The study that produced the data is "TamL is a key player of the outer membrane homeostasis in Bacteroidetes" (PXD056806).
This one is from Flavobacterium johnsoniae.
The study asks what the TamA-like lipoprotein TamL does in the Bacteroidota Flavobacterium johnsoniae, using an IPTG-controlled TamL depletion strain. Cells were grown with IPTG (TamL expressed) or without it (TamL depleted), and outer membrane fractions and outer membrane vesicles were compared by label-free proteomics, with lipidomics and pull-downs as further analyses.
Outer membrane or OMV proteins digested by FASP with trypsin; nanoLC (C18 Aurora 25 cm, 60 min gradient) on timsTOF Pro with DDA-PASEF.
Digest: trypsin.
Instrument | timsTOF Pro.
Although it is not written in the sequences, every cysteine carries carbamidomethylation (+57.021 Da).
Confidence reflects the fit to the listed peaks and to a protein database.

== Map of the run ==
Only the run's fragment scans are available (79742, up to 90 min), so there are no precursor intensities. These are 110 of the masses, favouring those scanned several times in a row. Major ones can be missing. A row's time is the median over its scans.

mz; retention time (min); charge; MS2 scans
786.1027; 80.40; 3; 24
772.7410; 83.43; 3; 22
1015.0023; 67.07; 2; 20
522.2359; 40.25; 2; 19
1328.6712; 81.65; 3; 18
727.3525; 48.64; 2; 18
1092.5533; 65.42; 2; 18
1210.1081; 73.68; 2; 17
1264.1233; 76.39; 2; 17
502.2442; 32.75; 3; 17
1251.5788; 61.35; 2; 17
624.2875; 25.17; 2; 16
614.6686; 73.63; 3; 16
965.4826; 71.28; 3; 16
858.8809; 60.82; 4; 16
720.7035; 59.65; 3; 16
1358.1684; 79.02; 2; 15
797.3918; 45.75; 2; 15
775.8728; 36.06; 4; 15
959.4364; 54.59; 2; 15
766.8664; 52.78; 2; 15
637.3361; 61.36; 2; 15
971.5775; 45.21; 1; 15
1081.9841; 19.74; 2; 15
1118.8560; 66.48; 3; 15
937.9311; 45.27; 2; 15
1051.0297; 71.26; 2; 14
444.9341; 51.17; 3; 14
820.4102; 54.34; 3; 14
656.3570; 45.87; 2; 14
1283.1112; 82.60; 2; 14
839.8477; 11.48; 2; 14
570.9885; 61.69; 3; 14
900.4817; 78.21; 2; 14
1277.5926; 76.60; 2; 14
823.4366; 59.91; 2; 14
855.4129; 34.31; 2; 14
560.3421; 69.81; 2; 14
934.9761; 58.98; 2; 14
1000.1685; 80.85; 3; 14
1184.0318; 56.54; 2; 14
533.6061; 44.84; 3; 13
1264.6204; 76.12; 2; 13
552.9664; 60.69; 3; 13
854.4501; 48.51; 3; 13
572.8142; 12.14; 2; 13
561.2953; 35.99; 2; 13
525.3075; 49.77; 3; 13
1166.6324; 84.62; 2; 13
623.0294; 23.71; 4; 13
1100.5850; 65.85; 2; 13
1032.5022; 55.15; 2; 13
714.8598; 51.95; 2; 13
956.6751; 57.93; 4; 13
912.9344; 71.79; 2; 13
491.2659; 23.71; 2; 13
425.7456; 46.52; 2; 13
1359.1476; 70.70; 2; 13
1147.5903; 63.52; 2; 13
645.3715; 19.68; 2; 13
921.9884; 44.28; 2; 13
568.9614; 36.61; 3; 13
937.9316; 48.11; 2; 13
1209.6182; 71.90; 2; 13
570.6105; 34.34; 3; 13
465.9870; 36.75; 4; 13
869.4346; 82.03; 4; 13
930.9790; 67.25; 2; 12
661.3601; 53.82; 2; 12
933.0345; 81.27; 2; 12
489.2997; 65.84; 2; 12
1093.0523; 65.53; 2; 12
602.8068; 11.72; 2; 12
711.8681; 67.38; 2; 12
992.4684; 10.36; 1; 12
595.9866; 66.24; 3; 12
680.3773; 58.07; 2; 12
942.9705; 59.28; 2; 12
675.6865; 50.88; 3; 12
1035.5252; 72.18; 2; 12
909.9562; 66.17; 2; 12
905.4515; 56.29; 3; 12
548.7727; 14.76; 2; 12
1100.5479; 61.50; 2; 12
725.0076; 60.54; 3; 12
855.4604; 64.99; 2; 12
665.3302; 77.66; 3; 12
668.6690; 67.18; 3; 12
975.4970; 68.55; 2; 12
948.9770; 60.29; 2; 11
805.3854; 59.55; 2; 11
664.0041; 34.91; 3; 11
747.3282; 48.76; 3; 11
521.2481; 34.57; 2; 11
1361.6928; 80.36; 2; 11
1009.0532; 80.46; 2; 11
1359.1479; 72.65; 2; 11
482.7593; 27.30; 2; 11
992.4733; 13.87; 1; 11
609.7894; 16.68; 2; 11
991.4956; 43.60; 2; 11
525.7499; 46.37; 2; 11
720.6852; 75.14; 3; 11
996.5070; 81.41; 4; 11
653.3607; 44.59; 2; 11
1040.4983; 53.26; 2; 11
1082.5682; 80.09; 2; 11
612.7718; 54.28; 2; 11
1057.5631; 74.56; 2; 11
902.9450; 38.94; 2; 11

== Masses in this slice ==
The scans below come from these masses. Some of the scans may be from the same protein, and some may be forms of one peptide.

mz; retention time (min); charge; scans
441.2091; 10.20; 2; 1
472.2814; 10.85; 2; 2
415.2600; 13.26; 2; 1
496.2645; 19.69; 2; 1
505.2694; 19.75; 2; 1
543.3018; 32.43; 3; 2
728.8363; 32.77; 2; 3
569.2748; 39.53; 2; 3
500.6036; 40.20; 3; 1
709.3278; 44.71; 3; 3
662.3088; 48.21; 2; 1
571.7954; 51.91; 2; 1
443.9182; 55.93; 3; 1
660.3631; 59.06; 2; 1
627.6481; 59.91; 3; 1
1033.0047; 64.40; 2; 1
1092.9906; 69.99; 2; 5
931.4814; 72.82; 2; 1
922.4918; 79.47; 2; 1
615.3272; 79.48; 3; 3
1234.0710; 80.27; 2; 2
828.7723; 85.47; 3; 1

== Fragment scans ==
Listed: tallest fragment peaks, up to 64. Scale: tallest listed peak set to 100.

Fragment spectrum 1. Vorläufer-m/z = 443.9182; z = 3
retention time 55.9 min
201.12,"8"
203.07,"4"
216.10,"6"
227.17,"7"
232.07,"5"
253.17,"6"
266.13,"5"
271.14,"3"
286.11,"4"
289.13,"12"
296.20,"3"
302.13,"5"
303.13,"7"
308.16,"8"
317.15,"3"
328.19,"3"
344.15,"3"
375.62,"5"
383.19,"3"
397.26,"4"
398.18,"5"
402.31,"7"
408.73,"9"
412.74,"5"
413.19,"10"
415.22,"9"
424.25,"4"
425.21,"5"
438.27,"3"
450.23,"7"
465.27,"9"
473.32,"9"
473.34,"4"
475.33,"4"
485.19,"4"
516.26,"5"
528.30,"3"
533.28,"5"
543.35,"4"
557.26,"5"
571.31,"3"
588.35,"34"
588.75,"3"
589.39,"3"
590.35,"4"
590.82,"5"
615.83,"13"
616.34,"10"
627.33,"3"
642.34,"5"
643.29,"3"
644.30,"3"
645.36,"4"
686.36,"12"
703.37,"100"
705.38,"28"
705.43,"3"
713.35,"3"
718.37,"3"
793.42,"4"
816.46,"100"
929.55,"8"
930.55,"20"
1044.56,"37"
Matched peaks: 473.32 [y4] | 588.35 [y5] | 703.37 [y6] | 816.46 [y7] | 408.73 [y7(2+)] | 929.55 [y8] | 465.27 [y8(2+)] | 1044.56 [y9] | 615.83 [y11(2+)] | 571.31 [y5-17] | 686.36 [y6-17] | 383.19 [b4-18] | 227.17 [int(LI)] | 302.13 [int(SVD)] | 328.19 [int(VDL)] | 344.15 [int(IDD)] | 415.22 [int(SVDL)]
Assignment: VSVDLIDDAVKR
Reliability: 99%
Alternative assignments: -
Protein: Periplasmic beta-glucosidase (SAMN05444388_101366, A0A1M5GDM2)

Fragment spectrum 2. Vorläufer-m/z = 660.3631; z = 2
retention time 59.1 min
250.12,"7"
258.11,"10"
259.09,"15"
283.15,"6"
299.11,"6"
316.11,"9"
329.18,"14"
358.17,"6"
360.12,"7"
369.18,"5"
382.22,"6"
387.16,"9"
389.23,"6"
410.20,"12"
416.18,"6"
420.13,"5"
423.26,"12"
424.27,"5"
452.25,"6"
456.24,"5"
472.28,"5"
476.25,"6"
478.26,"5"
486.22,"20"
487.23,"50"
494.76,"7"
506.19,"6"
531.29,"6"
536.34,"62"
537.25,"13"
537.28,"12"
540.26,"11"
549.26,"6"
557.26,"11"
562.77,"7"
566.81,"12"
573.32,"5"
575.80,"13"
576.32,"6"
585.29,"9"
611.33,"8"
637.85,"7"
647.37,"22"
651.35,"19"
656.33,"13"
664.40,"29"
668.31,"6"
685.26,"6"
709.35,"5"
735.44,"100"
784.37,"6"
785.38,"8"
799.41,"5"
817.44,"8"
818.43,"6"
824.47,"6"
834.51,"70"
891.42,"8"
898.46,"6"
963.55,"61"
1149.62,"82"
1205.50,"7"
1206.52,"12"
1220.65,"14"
Matched peaks: 423.26 [y3] | 536.34 [y4] | 664.40 [y5] | 735.44 [y6] | 834.51 [y7] | 963.55 [y8] | 1149.62 [y10] | 1220.65 [y11] | 486.22 [b5] | 585.29 [b6] | 656.33 [b7] | 784.37 [b8] | 647.37 [y5-17] | 566.81 [y10-17(2+)] | 651.35 [precursor-18(2+)] | 258.11 [int(AGE)] | 259.09 [int(EE)] | 476.25 [int(AQLY)]
Assignment: VAGEEVAQLYLK
Reliability: 99%
Alternative assignments: -
Protein: Periplasmic beta-glucosidase (SAMN05444388_101366, A0A1M5GDM2)

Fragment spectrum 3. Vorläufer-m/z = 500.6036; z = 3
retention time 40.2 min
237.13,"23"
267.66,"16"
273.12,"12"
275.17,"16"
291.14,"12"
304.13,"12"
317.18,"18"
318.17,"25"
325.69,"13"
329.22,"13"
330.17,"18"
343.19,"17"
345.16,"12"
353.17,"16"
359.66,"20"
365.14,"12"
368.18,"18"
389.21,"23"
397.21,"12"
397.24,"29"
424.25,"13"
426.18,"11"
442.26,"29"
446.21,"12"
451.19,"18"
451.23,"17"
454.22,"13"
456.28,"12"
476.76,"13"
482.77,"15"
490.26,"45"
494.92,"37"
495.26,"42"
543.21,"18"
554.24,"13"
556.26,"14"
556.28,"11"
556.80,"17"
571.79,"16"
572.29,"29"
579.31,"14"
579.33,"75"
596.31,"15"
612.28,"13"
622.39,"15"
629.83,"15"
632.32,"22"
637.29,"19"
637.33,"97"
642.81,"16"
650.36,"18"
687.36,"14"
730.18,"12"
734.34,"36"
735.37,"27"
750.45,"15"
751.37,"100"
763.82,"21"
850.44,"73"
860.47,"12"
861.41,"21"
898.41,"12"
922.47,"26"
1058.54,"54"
Matched peaks: 389.21 [y3] | 490.26 [y4] | 637.33 [y5] | 751.37 [y6] | 850.44 [y7] | 1058.54 [y9] | 579.31 [y10(2+)] | 343.19 [b3] | 442.26 [b4] | 579.33 [b5] | 650.36 [b6] | 325.69 [b6(2+)] | 273.12 [y2-17] | 734.34 [y6-17] | 424.25 [b4-18] | 317.18 [b6-17(2+)] | 494.92 [precursor-17(3+)] | 237.13 [int(VH)]
Assignment: KVDVHAVNFTVDR
Reliability: 99%
Alternative assignments: -
Protein: Ribosomal subunit interface protein (BKM63_10800, A0A1J7BU74)

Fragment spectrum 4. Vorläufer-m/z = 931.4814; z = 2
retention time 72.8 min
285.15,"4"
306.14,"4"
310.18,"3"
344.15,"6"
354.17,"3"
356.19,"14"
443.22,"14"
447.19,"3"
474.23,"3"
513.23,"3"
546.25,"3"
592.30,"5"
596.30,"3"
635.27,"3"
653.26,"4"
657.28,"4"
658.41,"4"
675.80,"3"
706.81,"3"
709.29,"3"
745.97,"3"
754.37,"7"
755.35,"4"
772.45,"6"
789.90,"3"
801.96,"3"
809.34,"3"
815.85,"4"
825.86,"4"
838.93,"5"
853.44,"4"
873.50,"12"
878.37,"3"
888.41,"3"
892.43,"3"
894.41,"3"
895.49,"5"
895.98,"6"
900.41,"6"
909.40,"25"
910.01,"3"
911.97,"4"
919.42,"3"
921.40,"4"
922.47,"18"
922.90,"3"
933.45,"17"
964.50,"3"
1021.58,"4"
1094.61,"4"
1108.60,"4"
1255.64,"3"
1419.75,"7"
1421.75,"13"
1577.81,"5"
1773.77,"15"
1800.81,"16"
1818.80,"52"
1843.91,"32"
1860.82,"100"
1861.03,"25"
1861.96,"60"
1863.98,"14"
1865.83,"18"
Matched peaks: 754.37 [y6] | 853.44 [y7] | 1419.75 [y13] | 1577.81 [y15] | 838.93 [y16(2+)] | 285.15 [b3] | 356.19 [b4] | 443.22 [b5] | 1108.60 [b12] | 922.47 [precursor-18(2+)] | 1861.96 [precursor]
Assignment: NAVASPADGLLVYDTDLK
Reliability: 90%
Alternative assignments: -
Protein: Cell wall anchor protein (Fjoh_3297, A5FEQ4)

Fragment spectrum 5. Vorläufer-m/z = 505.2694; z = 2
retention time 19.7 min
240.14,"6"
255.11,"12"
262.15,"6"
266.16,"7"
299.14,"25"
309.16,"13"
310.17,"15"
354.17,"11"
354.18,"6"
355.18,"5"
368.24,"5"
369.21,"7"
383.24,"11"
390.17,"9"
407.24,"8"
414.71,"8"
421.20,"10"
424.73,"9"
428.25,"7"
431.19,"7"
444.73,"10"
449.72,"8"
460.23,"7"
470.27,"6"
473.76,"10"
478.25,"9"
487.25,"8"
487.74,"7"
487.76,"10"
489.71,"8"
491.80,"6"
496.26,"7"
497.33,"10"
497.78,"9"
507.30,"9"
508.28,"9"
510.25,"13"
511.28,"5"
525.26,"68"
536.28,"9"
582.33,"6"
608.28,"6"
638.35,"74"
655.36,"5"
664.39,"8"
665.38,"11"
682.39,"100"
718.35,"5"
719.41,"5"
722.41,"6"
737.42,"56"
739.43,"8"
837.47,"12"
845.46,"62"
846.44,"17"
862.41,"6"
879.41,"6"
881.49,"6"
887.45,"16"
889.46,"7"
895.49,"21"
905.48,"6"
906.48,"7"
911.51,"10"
Matched peaks: 310.17 [y2] | 525.26 [y4] | 638.35 [y5] | 737.42 [y6] | 369.21 [y6(2+)] | 895.49 [y8] | 421.20 [y3-17] | 719.41 [y6-18] | 255.11 [b3-18] | 354.17 [b4-18] | 496.26 [precursor-18(2+)]
Assignment: NGTVISQYK
Reliability: 99%
Alternative assignments: -
Protein: Cell wall anchor protein (Fjoh_3297, A5FEQ4)

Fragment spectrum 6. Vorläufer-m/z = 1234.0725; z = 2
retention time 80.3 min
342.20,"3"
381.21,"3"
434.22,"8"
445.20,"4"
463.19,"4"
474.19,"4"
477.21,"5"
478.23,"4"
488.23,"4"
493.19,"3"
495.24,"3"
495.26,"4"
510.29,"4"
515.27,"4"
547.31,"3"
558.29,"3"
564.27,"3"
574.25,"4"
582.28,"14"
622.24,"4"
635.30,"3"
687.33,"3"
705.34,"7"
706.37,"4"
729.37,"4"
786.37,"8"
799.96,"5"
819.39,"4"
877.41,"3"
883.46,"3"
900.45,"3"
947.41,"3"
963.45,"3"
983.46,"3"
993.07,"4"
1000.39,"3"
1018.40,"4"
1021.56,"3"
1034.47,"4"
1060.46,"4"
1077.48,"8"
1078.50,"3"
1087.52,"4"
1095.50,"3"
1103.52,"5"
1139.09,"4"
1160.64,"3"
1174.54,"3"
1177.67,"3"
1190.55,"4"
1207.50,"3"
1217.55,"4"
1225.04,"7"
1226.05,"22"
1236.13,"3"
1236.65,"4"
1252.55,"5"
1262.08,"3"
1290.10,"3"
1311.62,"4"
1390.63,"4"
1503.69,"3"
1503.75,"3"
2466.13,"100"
Matched peaks: no ion series assigned
Assignment: unidentified
Part of the spectrum fits: TDFVELGNSNPDFMLGFSNSFK, charge 2, m/z 1233.56; its peaks: 381.21 [y3] | 495.26 [y4] | 705.34 [b6] | 1077.48 [b10] | 1174.54 [b11] | 1503.69 [y13]

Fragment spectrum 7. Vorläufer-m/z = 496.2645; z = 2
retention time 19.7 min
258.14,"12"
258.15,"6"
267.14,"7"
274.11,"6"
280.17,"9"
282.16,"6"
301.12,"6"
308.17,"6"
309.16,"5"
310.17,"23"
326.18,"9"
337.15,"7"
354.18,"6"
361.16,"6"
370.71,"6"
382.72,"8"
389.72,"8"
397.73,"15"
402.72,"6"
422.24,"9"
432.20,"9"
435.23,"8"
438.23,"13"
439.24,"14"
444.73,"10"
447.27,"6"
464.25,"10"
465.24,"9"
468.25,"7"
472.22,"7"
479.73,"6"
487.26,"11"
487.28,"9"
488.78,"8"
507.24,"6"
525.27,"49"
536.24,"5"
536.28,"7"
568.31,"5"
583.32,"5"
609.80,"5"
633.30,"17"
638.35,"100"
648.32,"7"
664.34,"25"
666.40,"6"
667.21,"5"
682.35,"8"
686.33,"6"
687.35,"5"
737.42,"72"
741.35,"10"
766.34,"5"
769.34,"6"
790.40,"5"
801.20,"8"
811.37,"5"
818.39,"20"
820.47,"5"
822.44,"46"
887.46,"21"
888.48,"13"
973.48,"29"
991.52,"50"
Against scan 5, the neutral mass is about 18.01 Da lighter. Recurring here: that scan's y2, y4, y5 and y6.
Matched peaks: 310.17 [y2] | 438.23 [y3] | 525.27 [y4] | 638.35 [y5] | 737.42 [y6] | 820.47 [y7] | 439.24 [y8(2+)] | 354.18 [b4] | 682.35 [b7] | 337.15 [b4-17] | 536.28 [b6-18] | 664.34 [b7-18] | 326.18 [a4] | 487.26 [precursor-18(2+)] | 991.52 [precursor]
Assignment: NGT(-18.01)VISQYK
Reliability: 90%
Alternative assignments: -
Protein: Cell wall anchor protein (Fjoh_3297, A5FEQ4)

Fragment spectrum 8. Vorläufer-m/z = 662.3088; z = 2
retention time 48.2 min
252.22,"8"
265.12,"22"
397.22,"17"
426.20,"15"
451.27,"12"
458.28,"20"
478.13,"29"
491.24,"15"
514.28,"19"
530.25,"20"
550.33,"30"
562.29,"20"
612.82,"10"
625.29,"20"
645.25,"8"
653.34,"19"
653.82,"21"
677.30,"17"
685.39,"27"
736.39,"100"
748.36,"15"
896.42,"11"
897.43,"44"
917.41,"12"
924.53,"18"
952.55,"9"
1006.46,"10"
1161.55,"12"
Matched peaks: 451.27 [y3] | 550.33 [y4] | 736.39 [y6] | 896.42 [y7] | 530.25 [y8(2+)] | 265.12 [b2]
Assignment: YTYCGEVYLR
Reliability: 99%
Alternative assignments: -
Protein: GCN5-related N-acetyltransferase (Fjoh_4884, A5FA95)

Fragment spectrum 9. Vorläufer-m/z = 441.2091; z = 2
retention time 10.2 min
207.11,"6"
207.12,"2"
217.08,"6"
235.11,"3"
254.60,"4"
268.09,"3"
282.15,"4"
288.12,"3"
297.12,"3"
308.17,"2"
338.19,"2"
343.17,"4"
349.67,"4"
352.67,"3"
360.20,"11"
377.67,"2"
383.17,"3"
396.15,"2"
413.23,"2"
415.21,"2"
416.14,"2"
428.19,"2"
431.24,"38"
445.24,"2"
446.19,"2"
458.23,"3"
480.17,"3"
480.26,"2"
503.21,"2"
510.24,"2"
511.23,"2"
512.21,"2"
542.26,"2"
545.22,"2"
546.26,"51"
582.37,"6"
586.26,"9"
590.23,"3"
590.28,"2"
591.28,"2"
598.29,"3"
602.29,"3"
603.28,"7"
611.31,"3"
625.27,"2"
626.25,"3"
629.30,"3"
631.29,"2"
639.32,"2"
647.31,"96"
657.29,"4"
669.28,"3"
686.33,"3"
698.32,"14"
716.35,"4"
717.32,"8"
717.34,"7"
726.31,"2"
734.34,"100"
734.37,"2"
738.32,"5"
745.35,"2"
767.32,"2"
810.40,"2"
Matched peaks: 360.20 [y3] | 431.24 [y4] | 546.26 [y5] | 647.31 [y6] | 734.34 [y7] | 235.11 [b2] | 343.17 [y3-17] | 629.30 [y6-18] | 717.32 [y7-17] | 207.11 [a2] | 217.08 [int(TD)]
Assignment: FSTDAANR
Reliability: 99%
Alternative assignments: -
Protein: Cell wall anchor protein (Fjoh_3297, A5FEQ4)

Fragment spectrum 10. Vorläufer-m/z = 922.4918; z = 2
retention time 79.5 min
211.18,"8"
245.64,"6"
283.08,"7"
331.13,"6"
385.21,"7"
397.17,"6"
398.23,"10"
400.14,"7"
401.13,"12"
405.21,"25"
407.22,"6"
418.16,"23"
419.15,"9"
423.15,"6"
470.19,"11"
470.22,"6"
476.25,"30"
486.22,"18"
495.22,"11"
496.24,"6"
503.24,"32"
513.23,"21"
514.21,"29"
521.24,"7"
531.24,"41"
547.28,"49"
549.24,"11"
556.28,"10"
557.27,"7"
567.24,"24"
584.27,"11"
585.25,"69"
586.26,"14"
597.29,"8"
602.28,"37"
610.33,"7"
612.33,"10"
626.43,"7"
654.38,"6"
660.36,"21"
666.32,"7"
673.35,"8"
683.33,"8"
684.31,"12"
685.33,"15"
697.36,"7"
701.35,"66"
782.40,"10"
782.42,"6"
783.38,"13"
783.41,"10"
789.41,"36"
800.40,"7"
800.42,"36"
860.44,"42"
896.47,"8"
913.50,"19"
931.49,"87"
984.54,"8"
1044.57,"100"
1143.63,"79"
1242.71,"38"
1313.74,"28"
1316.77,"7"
Matched peaks: 405.21 [y5] | 476.25 [y6] | 547.28 [y7] | 660.36 [y8] | 789.41 [y9] | 860.44 [y10] | 931.49 [y11] | 1044.57 [y12] | 1143.63 [y13] | 1242.71 [y14] | 1313.74 [y15] | 418.16 [b4] | 531.24 [b5] | 602.28 [b6] | 701.35 [b7] | 800.42 [b8] | 913.50 [b9] | 984.54 [b10] | 400.14 [b4-18] | 401.13 [b4-17] | 513.23 [b5-18] | 514.21 [b5-17] | 584.27 [b6-18] | 585.25 [b6-17] | 683.33 [b7-18] | 684.31 [b7-17] | 782.40 [b8-18] | 783.38 [b8-17] | 896.47 [b9-17] | 503.24 [a5] | 673.35 [a7] | 385.21 [int(LAAE)]
Assignment: STDNLAVVLAAELAAGGGSK
Reliability: 99%
Alternative assignments: -
Protein: Cell wall anchor protein (Fjoh_3297, A5FEQ4)

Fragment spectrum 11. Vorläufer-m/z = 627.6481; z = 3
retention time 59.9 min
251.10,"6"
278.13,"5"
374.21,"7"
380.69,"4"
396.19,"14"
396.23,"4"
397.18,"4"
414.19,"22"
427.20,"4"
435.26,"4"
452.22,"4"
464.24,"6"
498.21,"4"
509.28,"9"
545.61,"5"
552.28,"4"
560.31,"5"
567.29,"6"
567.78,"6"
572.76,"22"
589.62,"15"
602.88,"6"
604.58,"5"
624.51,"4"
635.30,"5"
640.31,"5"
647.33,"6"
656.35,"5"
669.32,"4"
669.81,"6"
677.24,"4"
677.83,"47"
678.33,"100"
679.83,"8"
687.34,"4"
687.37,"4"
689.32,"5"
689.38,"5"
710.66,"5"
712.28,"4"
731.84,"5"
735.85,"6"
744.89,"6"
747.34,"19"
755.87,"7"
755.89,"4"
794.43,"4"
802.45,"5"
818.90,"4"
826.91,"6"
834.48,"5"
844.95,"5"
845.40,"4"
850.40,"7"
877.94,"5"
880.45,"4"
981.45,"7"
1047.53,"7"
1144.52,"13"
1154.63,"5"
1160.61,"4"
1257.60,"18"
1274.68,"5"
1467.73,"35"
Matched peaks: 567.29 [y5] | 981.45 [y8] | 1144.52 [y9] | 572.76 [y9(2+)] | 1257.60 [y10] | 677.83 [y11(2+)] | 1467.73 [y12] | 826.91 [y14(2+)] | 414.19 [b4] | 669.32 [y11-17(2+)] | 396.19 [b4-18] | 509.28 [b5-18] | 845.40 [b15-17(2+)] | 374.21 [int(PIY)] | 396.23 [int(GQIP)]
Assignment: EVGQIPIYYNHFSTGR
Reliability: 90%
Alternative assignments: -
Protein: Periplasmic beta-glucosidase (SAMN05444388_101366, A0A1M5GDM2)

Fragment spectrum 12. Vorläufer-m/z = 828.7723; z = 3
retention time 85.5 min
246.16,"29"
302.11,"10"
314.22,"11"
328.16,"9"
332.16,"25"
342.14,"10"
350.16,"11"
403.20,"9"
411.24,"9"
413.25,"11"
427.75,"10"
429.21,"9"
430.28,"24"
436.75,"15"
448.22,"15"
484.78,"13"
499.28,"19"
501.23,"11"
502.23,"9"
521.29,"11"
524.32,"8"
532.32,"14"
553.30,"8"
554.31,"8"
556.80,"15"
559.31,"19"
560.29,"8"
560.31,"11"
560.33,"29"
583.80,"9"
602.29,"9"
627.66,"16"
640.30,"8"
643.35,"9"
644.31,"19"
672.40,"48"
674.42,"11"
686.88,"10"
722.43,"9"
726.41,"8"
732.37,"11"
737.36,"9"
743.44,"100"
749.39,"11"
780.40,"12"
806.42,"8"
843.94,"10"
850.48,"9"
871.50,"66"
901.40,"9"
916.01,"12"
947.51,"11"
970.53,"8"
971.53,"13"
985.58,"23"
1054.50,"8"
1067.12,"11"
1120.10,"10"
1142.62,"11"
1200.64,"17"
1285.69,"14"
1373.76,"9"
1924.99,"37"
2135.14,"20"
Matched peaks: 246.16 [y2] | 430.28 [y4] | 559.31 [y5] | 672.40 [y6] | 743.44 [y7] | 871.50 [y8] | 1285.69 [y11] | 643.35 [y11(2+)] | 686.88 [y12(2+)] | 1924.99 [y18] | 2135.14 [y20] | 560.31 [b5] | 970.53 [b9] | 413.25 [y4-17] | 726.41 [y7-17] | 749.39 [y14-17(2+)] | 332.16 [b3-18] | 429.21 [b4-18] | 502.23 [int(SWDL)] | 553.30 [int(PLAEAA)]
Assignment: TTFPLPLAEAASWDLQAIELAAR
Reliability: 99%
Alternative assignments: -
Protein: Periplasmic beta-glucosidase (SAMN05444388_101366, A0A1M5GDM2)

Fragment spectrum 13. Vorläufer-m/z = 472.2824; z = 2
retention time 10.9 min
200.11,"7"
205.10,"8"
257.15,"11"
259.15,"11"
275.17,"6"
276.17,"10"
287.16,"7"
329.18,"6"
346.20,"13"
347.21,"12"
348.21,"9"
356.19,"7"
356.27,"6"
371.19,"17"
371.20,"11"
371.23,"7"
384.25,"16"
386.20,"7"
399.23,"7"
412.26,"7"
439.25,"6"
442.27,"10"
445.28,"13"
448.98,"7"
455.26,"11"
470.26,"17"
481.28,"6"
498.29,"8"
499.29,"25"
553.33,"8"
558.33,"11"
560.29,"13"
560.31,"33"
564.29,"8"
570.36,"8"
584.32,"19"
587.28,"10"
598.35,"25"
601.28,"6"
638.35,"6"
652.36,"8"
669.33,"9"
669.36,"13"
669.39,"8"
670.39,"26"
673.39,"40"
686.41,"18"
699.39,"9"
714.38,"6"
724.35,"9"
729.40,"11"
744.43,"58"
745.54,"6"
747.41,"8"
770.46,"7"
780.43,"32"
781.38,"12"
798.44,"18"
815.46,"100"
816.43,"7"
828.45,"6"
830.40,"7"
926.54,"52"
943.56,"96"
Matched peaks: 275.17 [y2] | 346.20 [y3] | 445.28 [y4] | 560.31 [y5] | 673.39 [y6] | 744.43 [y7] | 815.46 [y8] | 384.25 [b4] | 499.29 [b5] | 598.35 [b6] | 669.39 [b7] | 399.23 [b8(2+)] | 329.18 [y3-17] | 798.44 [y8-17] | 481.28 [b5-18] | 652.36 [b7-17] | 780.43 [b8-17] | 356.27 [a4] | 570.36 [a6] | 943.56 [precursor]
Assignment: KAALDVAQK
Reliability: 99%
Alternative assignments: -
Protein: Periplasmic beta-glucosidase (SAMN05444388_101366, A0A1M5GDM2)

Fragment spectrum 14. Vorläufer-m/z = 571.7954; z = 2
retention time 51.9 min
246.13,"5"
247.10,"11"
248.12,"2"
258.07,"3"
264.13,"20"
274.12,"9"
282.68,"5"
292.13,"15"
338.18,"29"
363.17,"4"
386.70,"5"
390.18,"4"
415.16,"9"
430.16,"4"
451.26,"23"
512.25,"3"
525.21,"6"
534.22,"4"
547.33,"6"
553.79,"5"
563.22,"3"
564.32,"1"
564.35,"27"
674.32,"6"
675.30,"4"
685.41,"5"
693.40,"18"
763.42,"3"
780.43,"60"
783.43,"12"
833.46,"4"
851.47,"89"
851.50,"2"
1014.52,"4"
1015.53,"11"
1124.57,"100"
Matched peaks: 851.47 [y7] | 1014.52 [y8] | 292.13 [b2] | 390.18 [y3-18] | 833.46 [y7-18] | 274.12 [b2-18] | 264.13 [a2]
Assignment: QYTTKLNM(+15.99)K
Reliability: 90%
Alternative assignments: -
Protein: DUF5777 domain-containing protein (SAMN05444388_103147, A0A1M5KNF6)

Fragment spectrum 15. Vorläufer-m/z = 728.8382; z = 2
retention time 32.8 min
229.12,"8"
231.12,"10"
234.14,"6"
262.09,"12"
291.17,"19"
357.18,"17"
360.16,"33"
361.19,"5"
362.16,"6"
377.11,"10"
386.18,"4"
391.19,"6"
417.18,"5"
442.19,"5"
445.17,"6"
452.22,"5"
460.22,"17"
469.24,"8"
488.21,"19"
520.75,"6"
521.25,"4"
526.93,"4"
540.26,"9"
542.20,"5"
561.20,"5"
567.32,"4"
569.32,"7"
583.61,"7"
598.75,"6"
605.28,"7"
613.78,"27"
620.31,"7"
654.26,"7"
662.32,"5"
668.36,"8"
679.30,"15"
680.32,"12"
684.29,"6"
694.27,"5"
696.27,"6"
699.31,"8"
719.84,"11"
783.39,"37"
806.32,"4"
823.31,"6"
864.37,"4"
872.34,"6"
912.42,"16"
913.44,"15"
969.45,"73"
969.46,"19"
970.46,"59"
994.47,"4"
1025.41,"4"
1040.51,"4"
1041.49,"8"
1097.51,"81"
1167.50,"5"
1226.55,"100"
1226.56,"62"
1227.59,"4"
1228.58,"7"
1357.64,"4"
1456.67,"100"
Matched peaks: 234.14 [y2] | 291.17 [y3] | 567.32 [y5] | 668.36 [y6] | 783.39 [y7] | 912.42 [y8] | 969.45 [y9] | 1040.51 [y10] | 520.75 [y10(2+)] | 1097.51 [y11] | 1226.56 [y12] | 613.78 [y12(2+)] | 679.30 [y13(2+)] | 231.12 [b2] | 360.16 [b3] | 417.18 [b4] | 488.21 [b5] | 540.26 [y11-18(2+)] | 872.34 [b9-18] | 460.22 [a5] | 719.84 [precursor-18(2+)] | 1456.67 [precursor] | 970.46 [y9 iso1]
Assignment: VMEGAGEDTYLGSK
Reliability: 99%
Alternative assignments: -
Protein: Periplasmic beta-glucosidase (SAMN05444388_101366, A0A1M5GDM2)

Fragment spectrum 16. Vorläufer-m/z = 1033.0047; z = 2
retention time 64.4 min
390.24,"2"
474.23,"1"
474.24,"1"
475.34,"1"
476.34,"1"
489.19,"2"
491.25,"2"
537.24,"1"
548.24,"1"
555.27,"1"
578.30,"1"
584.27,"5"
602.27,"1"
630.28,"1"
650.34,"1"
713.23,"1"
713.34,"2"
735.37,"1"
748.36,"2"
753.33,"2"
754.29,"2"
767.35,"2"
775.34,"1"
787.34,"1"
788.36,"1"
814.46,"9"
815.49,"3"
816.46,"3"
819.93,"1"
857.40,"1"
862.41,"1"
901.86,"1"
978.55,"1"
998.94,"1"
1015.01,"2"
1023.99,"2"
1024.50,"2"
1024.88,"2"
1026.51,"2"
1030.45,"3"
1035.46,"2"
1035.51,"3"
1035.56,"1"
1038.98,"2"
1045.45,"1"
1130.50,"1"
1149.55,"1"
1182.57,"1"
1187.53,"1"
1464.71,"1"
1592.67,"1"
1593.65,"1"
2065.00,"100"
Matched peaks: 814.46 [y7] | 474.23 [b5] | 602.27 [b6] | 788.36 [b7] | 584.27 [b6-18] | 1023.99 [precursor-18(2+)] | 2065.00 [precursor]
Assignment: LDGSTQWQDGYPNELTIK
Reliability: 60%
Alternative assignments: -
Protein: GCN5-related N-acetyltransferase (Fjoh_4884, A5FA95), if the peptide is right

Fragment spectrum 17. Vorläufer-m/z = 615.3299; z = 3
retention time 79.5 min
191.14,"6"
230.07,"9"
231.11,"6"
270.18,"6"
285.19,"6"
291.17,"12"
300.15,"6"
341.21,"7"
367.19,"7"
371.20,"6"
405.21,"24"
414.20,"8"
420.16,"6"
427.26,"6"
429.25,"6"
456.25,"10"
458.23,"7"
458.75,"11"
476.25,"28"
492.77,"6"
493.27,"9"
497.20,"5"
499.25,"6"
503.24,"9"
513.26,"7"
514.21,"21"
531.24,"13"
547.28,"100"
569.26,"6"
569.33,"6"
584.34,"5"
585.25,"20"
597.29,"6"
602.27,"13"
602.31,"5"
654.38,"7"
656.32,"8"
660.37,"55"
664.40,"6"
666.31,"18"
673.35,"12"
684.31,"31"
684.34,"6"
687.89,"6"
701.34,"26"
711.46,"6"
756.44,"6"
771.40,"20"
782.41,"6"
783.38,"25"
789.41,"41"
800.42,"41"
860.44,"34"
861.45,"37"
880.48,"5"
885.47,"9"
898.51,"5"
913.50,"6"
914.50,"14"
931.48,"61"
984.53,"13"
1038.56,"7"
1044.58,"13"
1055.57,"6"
The same neutral mass as scan 10, at another charge and at about the same time. Shared peaks include scan 10's y5, y6, y7, y8, y9, y10, y11 and y12.
Matched peaks: 291.17 [y3] | 405.21 [y5] | 476.25 [y6] | 547.28 [y7] | 660.37 [y8] | 789.41 [y9] | 860.44 [y10] | 931.48 [y11] | 1044.58 [y12] | 531.24 [b5] | 602.27 [b6] | 701.34 [b7] | 800.42 [b8] | 913.50 [b9] | 984.53 [b10] | 1055.57 [b11] | 458.23 [y6-18] | 771.40 [y9-18] | 514.21 [b5-17] | 585.25 [b6-17] | 684.31 [b7-17] | 782.41 [b8-18] | 783.38 [b8-17] | 1038.56 [b11-17] | 503.24 [a5] | 673.35 [a7] | 270.18 [int(AVV)] | 861.45 [y10 iso1]
Assignment: STDNLAVVLAAELAAGGGSK
Reliability: 99%
Alternative assignments: -
Protein: Cell wall anchor protein (Fjoh_3297, A5FEQ4)

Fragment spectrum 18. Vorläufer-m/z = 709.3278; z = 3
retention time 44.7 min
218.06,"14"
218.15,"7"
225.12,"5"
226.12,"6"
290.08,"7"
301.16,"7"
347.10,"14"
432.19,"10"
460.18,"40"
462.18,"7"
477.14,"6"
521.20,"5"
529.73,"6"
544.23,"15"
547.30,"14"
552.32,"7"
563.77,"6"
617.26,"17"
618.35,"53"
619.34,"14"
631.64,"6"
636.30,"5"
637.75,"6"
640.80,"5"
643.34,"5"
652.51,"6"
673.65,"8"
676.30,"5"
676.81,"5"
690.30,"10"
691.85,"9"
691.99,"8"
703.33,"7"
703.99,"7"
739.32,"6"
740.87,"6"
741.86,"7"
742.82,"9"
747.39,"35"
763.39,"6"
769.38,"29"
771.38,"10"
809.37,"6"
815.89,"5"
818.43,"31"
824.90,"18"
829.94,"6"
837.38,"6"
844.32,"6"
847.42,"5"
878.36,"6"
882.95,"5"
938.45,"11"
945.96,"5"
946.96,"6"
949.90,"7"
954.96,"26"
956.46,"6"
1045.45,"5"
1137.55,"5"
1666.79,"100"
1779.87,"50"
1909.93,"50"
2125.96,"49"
Matched peaks: 218.15 [y2] | 547.30 [y5] | 618.35 [y6] | 747.39 [y7] | 818.43 [y8] | 1137.55 [y11] | 740.87 [y14(2+)] | 769.38 [y15(2+)] | 1666.79 [y16] | 1779.87 [y17] | 954.96 [y18(2+)] | 218.06 [b2] | 347.10 [b3] | 460.18 [b4] | 690.30 [b13(2+)] | 824.90 [y16-18(2+)] | 945.96 [y18-18(2+)] | 844.32 [b8-17] | 544.23 [b10-17(2+)] | 703.33 [precursor-18(3+)] | 2125.96 [precursor] | 290.08 [int(CE)]
Assignment: GCEIEGTNKDGFAEAVETAK
Reliability: 99%
Alternative assignments: -
Protein: Periplasmic beta-glucosidase (SAMN05444388_101366, A0A1M5GDM2)

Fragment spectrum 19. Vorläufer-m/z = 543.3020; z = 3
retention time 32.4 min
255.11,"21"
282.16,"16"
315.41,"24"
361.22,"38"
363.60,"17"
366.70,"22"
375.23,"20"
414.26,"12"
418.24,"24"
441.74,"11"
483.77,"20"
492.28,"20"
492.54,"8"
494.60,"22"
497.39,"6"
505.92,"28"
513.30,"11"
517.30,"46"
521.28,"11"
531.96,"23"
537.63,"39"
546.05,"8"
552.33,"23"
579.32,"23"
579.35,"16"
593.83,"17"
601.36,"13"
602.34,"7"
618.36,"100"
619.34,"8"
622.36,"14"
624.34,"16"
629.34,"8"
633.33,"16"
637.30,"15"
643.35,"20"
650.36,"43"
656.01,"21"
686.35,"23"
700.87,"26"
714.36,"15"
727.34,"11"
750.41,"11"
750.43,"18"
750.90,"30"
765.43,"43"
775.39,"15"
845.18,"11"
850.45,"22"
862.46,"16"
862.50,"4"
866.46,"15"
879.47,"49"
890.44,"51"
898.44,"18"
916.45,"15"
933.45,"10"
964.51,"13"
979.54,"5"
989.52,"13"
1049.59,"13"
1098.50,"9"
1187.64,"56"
Against scan 3, the neutral mass is about 128.10 Da heavier. The peaks in common include that scan's b5 and b6. Moved by the same mass, divided by the ion's charge: scan 3's y3 to 517.30 (y4 here), y4 to 618.36 (y5 here), y5 to 765.43 (y6 here), y6 to 879.47 (y7 here), y10(2+) to 643.35 (y11(2+) here).
Matched peaks: 418.24 [y3] | 517.30 [y4] | 618.36 [y5] | 765.43 [y6] | 879.47 [y7] | 1049.59 [y9] | 593.83 [y10(2+)] | 643.35 [y11(2+)] | 700.87 [y12(2+)] | 750.41 [y13(2+)] | 579.32 [b5] | 650.36 [b6] | 375.23 [b7(2+)] | 633.33 [b6-17] | 366.70 [b7-17(2+)] | 537.63 [precursor-17(3+)]
Assignment: KVDVHAVNFTVDRK
Reliability: 99%
Alternative assignments: -
Protein: Ribosomal subunit interface protein (BKM63_10800, A0A1J7BU74)

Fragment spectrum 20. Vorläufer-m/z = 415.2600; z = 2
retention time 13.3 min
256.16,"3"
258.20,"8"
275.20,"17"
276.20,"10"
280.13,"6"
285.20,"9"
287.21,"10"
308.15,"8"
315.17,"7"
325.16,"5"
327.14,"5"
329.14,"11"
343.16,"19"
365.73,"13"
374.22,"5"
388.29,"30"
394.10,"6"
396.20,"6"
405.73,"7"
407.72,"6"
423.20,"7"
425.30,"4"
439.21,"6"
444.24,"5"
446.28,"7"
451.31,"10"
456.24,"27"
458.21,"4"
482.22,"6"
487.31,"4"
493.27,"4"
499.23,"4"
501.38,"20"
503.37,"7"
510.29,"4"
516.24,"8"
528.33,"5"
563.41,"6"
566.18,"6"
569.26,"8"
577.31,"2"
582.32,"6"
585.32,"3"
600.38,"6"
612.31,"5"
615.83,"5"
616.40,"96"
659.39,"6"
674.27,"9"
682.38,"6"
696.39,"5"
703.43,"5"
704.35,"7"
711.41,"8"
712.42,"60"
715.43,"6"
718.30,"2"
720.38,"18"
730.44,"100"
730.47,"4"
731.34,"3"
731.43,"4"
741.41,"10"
Matched peaks: 275.20 [y2] | 388.29 [y3] | 501.38 [y4] | 616.40 [y5] | 730.44 [y6] | 365.73 [y6(2+)] | 329.14 [b3] | 343.16 [int(NDL)]
Assignment: VNDLLKK
Reliability: 99%
Alternative assignments: -
Protein: Periplasmic beta-glucosidase (SAMN05444388_101366, A0A1M5GDM2)

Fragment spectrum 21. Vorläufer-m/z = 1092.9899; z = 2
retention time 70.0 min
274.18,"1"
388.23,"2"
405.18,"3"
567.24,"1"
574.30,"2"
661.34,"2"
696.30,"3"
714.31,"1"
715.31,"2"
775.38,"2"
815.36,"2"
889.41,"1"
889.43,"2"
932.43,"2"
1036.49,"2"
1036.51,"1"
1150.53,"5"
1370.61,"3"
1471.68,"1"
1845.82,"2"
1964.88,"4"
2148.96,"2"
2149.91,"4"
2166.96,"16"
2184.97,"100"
Matched peaks: 274.18 [y2] | 388.23 [y3] | 574.30 [y4] | 661.34 [y5] | 775.38 [y6] | 889.43 [y7] | 1036.49 [y8] | 1150.53 [y9] | 1370.61 [y11] | 1471.68 [y12] | 932.43 [y16(2+)] | 1964.88 [y17] | 567.24 [b6] | 714.31 [b7] | 815.36 [b8] | 1845.82 [y16-18] | 405.18 [b4-18] | 696.30 [b7-18] | 2184.97 [precursor]
Assignment: GYTTGSFTGYNFNNSWNVR
Reliability: 99%
Alternative assignments: -
Protein: Cell wall anchor protein (Fjoh_3297, A5FEQ4)

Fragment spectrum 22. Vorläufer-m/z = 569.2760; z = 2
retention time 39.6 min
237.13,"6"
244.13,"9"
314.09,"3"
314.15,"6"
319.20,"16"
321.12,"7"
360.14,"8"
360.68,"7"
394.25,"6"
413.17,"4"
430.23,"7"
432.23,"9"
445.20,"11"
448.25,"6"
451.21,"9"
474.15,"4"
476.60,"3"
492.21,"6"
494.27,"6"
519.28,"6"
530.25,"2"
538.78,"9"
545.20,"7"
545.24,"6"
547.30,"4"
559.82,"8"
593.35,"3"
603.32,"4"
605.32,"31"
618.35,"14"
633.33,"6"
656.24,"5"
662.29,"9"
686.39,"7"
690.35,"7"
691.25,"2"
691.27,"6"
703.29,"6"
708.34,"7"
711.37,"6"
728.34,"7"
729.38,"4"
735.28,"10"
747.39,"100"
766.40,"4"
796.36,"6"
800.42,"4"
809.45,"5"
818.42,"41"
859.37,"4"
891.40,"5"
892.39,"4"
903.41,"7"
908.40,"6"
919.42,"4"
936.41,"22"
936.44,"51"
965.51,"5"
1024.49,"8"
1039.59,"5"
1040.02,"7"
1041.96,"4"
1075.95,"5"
Against scan 18, this peptide measures about 988.42 Da lighter. Recurring here: scan 18's y5, y6, y7 and y8.
Matched peaks: 319.20 [y3] | 547.30 [y5] | 618.35 [y6] | 747.39 [y7] | 818.42 [y8] | 965.51 [y9] | 430.23 [y4-18] | 729.38 [y7-18] | 800.42 [y8-18]
Assignment: DGFAEAVETAK
Reliability: 99%
Alternative assignments: -
Protein: Periplasmic beta-glucosidase (SAMN05444388_101366, A0A1M5GDM2)

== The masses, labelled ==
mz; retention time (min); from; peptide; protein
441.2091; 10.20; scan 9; FSTDAANR; Cell wall anchor protein (A5FEQ4)
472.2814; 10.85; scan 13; KAALDVAQK; Periplasmic beta-glucosidase (A0A1M5GDM2)
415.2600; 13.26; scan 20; VNDLLKK; Periplasmic beta-glucosidase (A0A1M5GDM2)
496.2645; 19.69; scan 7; NGT(-18.01)VISQYK; Cell wall anchor protein (A5FEQ4)
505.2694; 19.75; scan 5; NGTVISQYK; Cell wall anchor protein (A5FEQ4)
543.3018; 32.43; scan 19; KVDVHAVNFTVDRK; Ribosomal subunit interface protein (A0A1J7BU74)
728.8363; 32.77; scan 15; VMEGAGEDTYLGSK; Periplasmic beta-glucosidase (A0A1M5GDM2)
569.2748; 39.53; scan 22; DGFAEAVETAK; Periplasmic beta-glucosidase (A0A1M5GDM2)
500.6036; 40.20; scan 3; KVDVHAVNFTVDR; Ribosomal subunit interface protein (A0A1J7BU74)
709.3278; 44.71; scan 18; GCEIEGTNKDGFAEAVETAK; Periplasmic beta-glucosidase (A0A1M5GDM2)
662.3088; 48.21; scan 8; YTYCGEVYLR; GCN5-related N-acetyltransferase (A5FA95)
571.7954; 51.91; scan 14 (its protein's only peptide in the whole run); QYTTKLNM(+15.99)K; DUF5777 domain-containing protein (A0A1M5KNF6) (rests on one peptide)
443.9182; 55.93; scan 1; VSVDLIDDAVKR; Periplasmic beta-glucosidase (A0A1M5GDM2)
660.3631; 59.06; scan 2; VAGEEVAQLYLK; Periplasmic beta-glucosidase (A0A1M5GDM2)
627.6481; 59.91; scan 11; EVGQIPIYYNHFSTGR; Periplasmic beta-glucosidase (A0A1M5GDM2)
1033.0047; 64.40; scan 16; LDGSTQWQDGYPNELTIK (uncertain); GCN5-related N-acetyltransferase (A5FA95), if the peptide is right
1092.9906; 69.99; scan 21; GYTTGSFTGYNFNNSWNVR; Cell wall anchor protein (A5FEQ4)
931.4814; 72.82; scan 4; NAVASPADGLLVYDTDLK; Cell wall anchor protein (A5FEQ4)
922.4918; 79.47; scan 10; STDNLAVVLAAELAAGGGSK; Cell wall anchor protein (A5FEQ4)
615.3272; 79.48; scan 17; STDNLAVVLAAELAAGGGSK; Cell wall anchor protein (A5FEQ4)
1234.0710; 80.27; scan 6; unknown; -
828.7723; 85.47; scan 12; TTFPLPLAEAASWDLQAIELAAR; Periplasmic beta-glucosidase (A0A1M5GDM2)

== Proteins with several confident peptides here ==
- Scans 1, 2, 11, 12, 13, 15, 18, 20 and 22: 9 peptides of Periplasmic beta-glucosidase (SAMN05444388_101366, A0A1M5GDM2). These scans cover residues 27-33, 111-133, 163-176, 330-341, 375-383, 456-475, 577-592 and 656-667 of its 743 residues.
- Scans 3 and 19: 2 peptides of Ribosomal subunit interface protein (BKM63_10800, A0A1J7BU74). These scans cover residues 2-15 of its 100 residues.
- Scans 4, 5, 7, 9, 10, 17 and 21: 5 peptides of Cell wall anchor protein (Fjoh_3297, A5FEQ4). These scans cover residues 61-78, 108-127, 320-338, 395-402 and 436-444 of its 496 residues.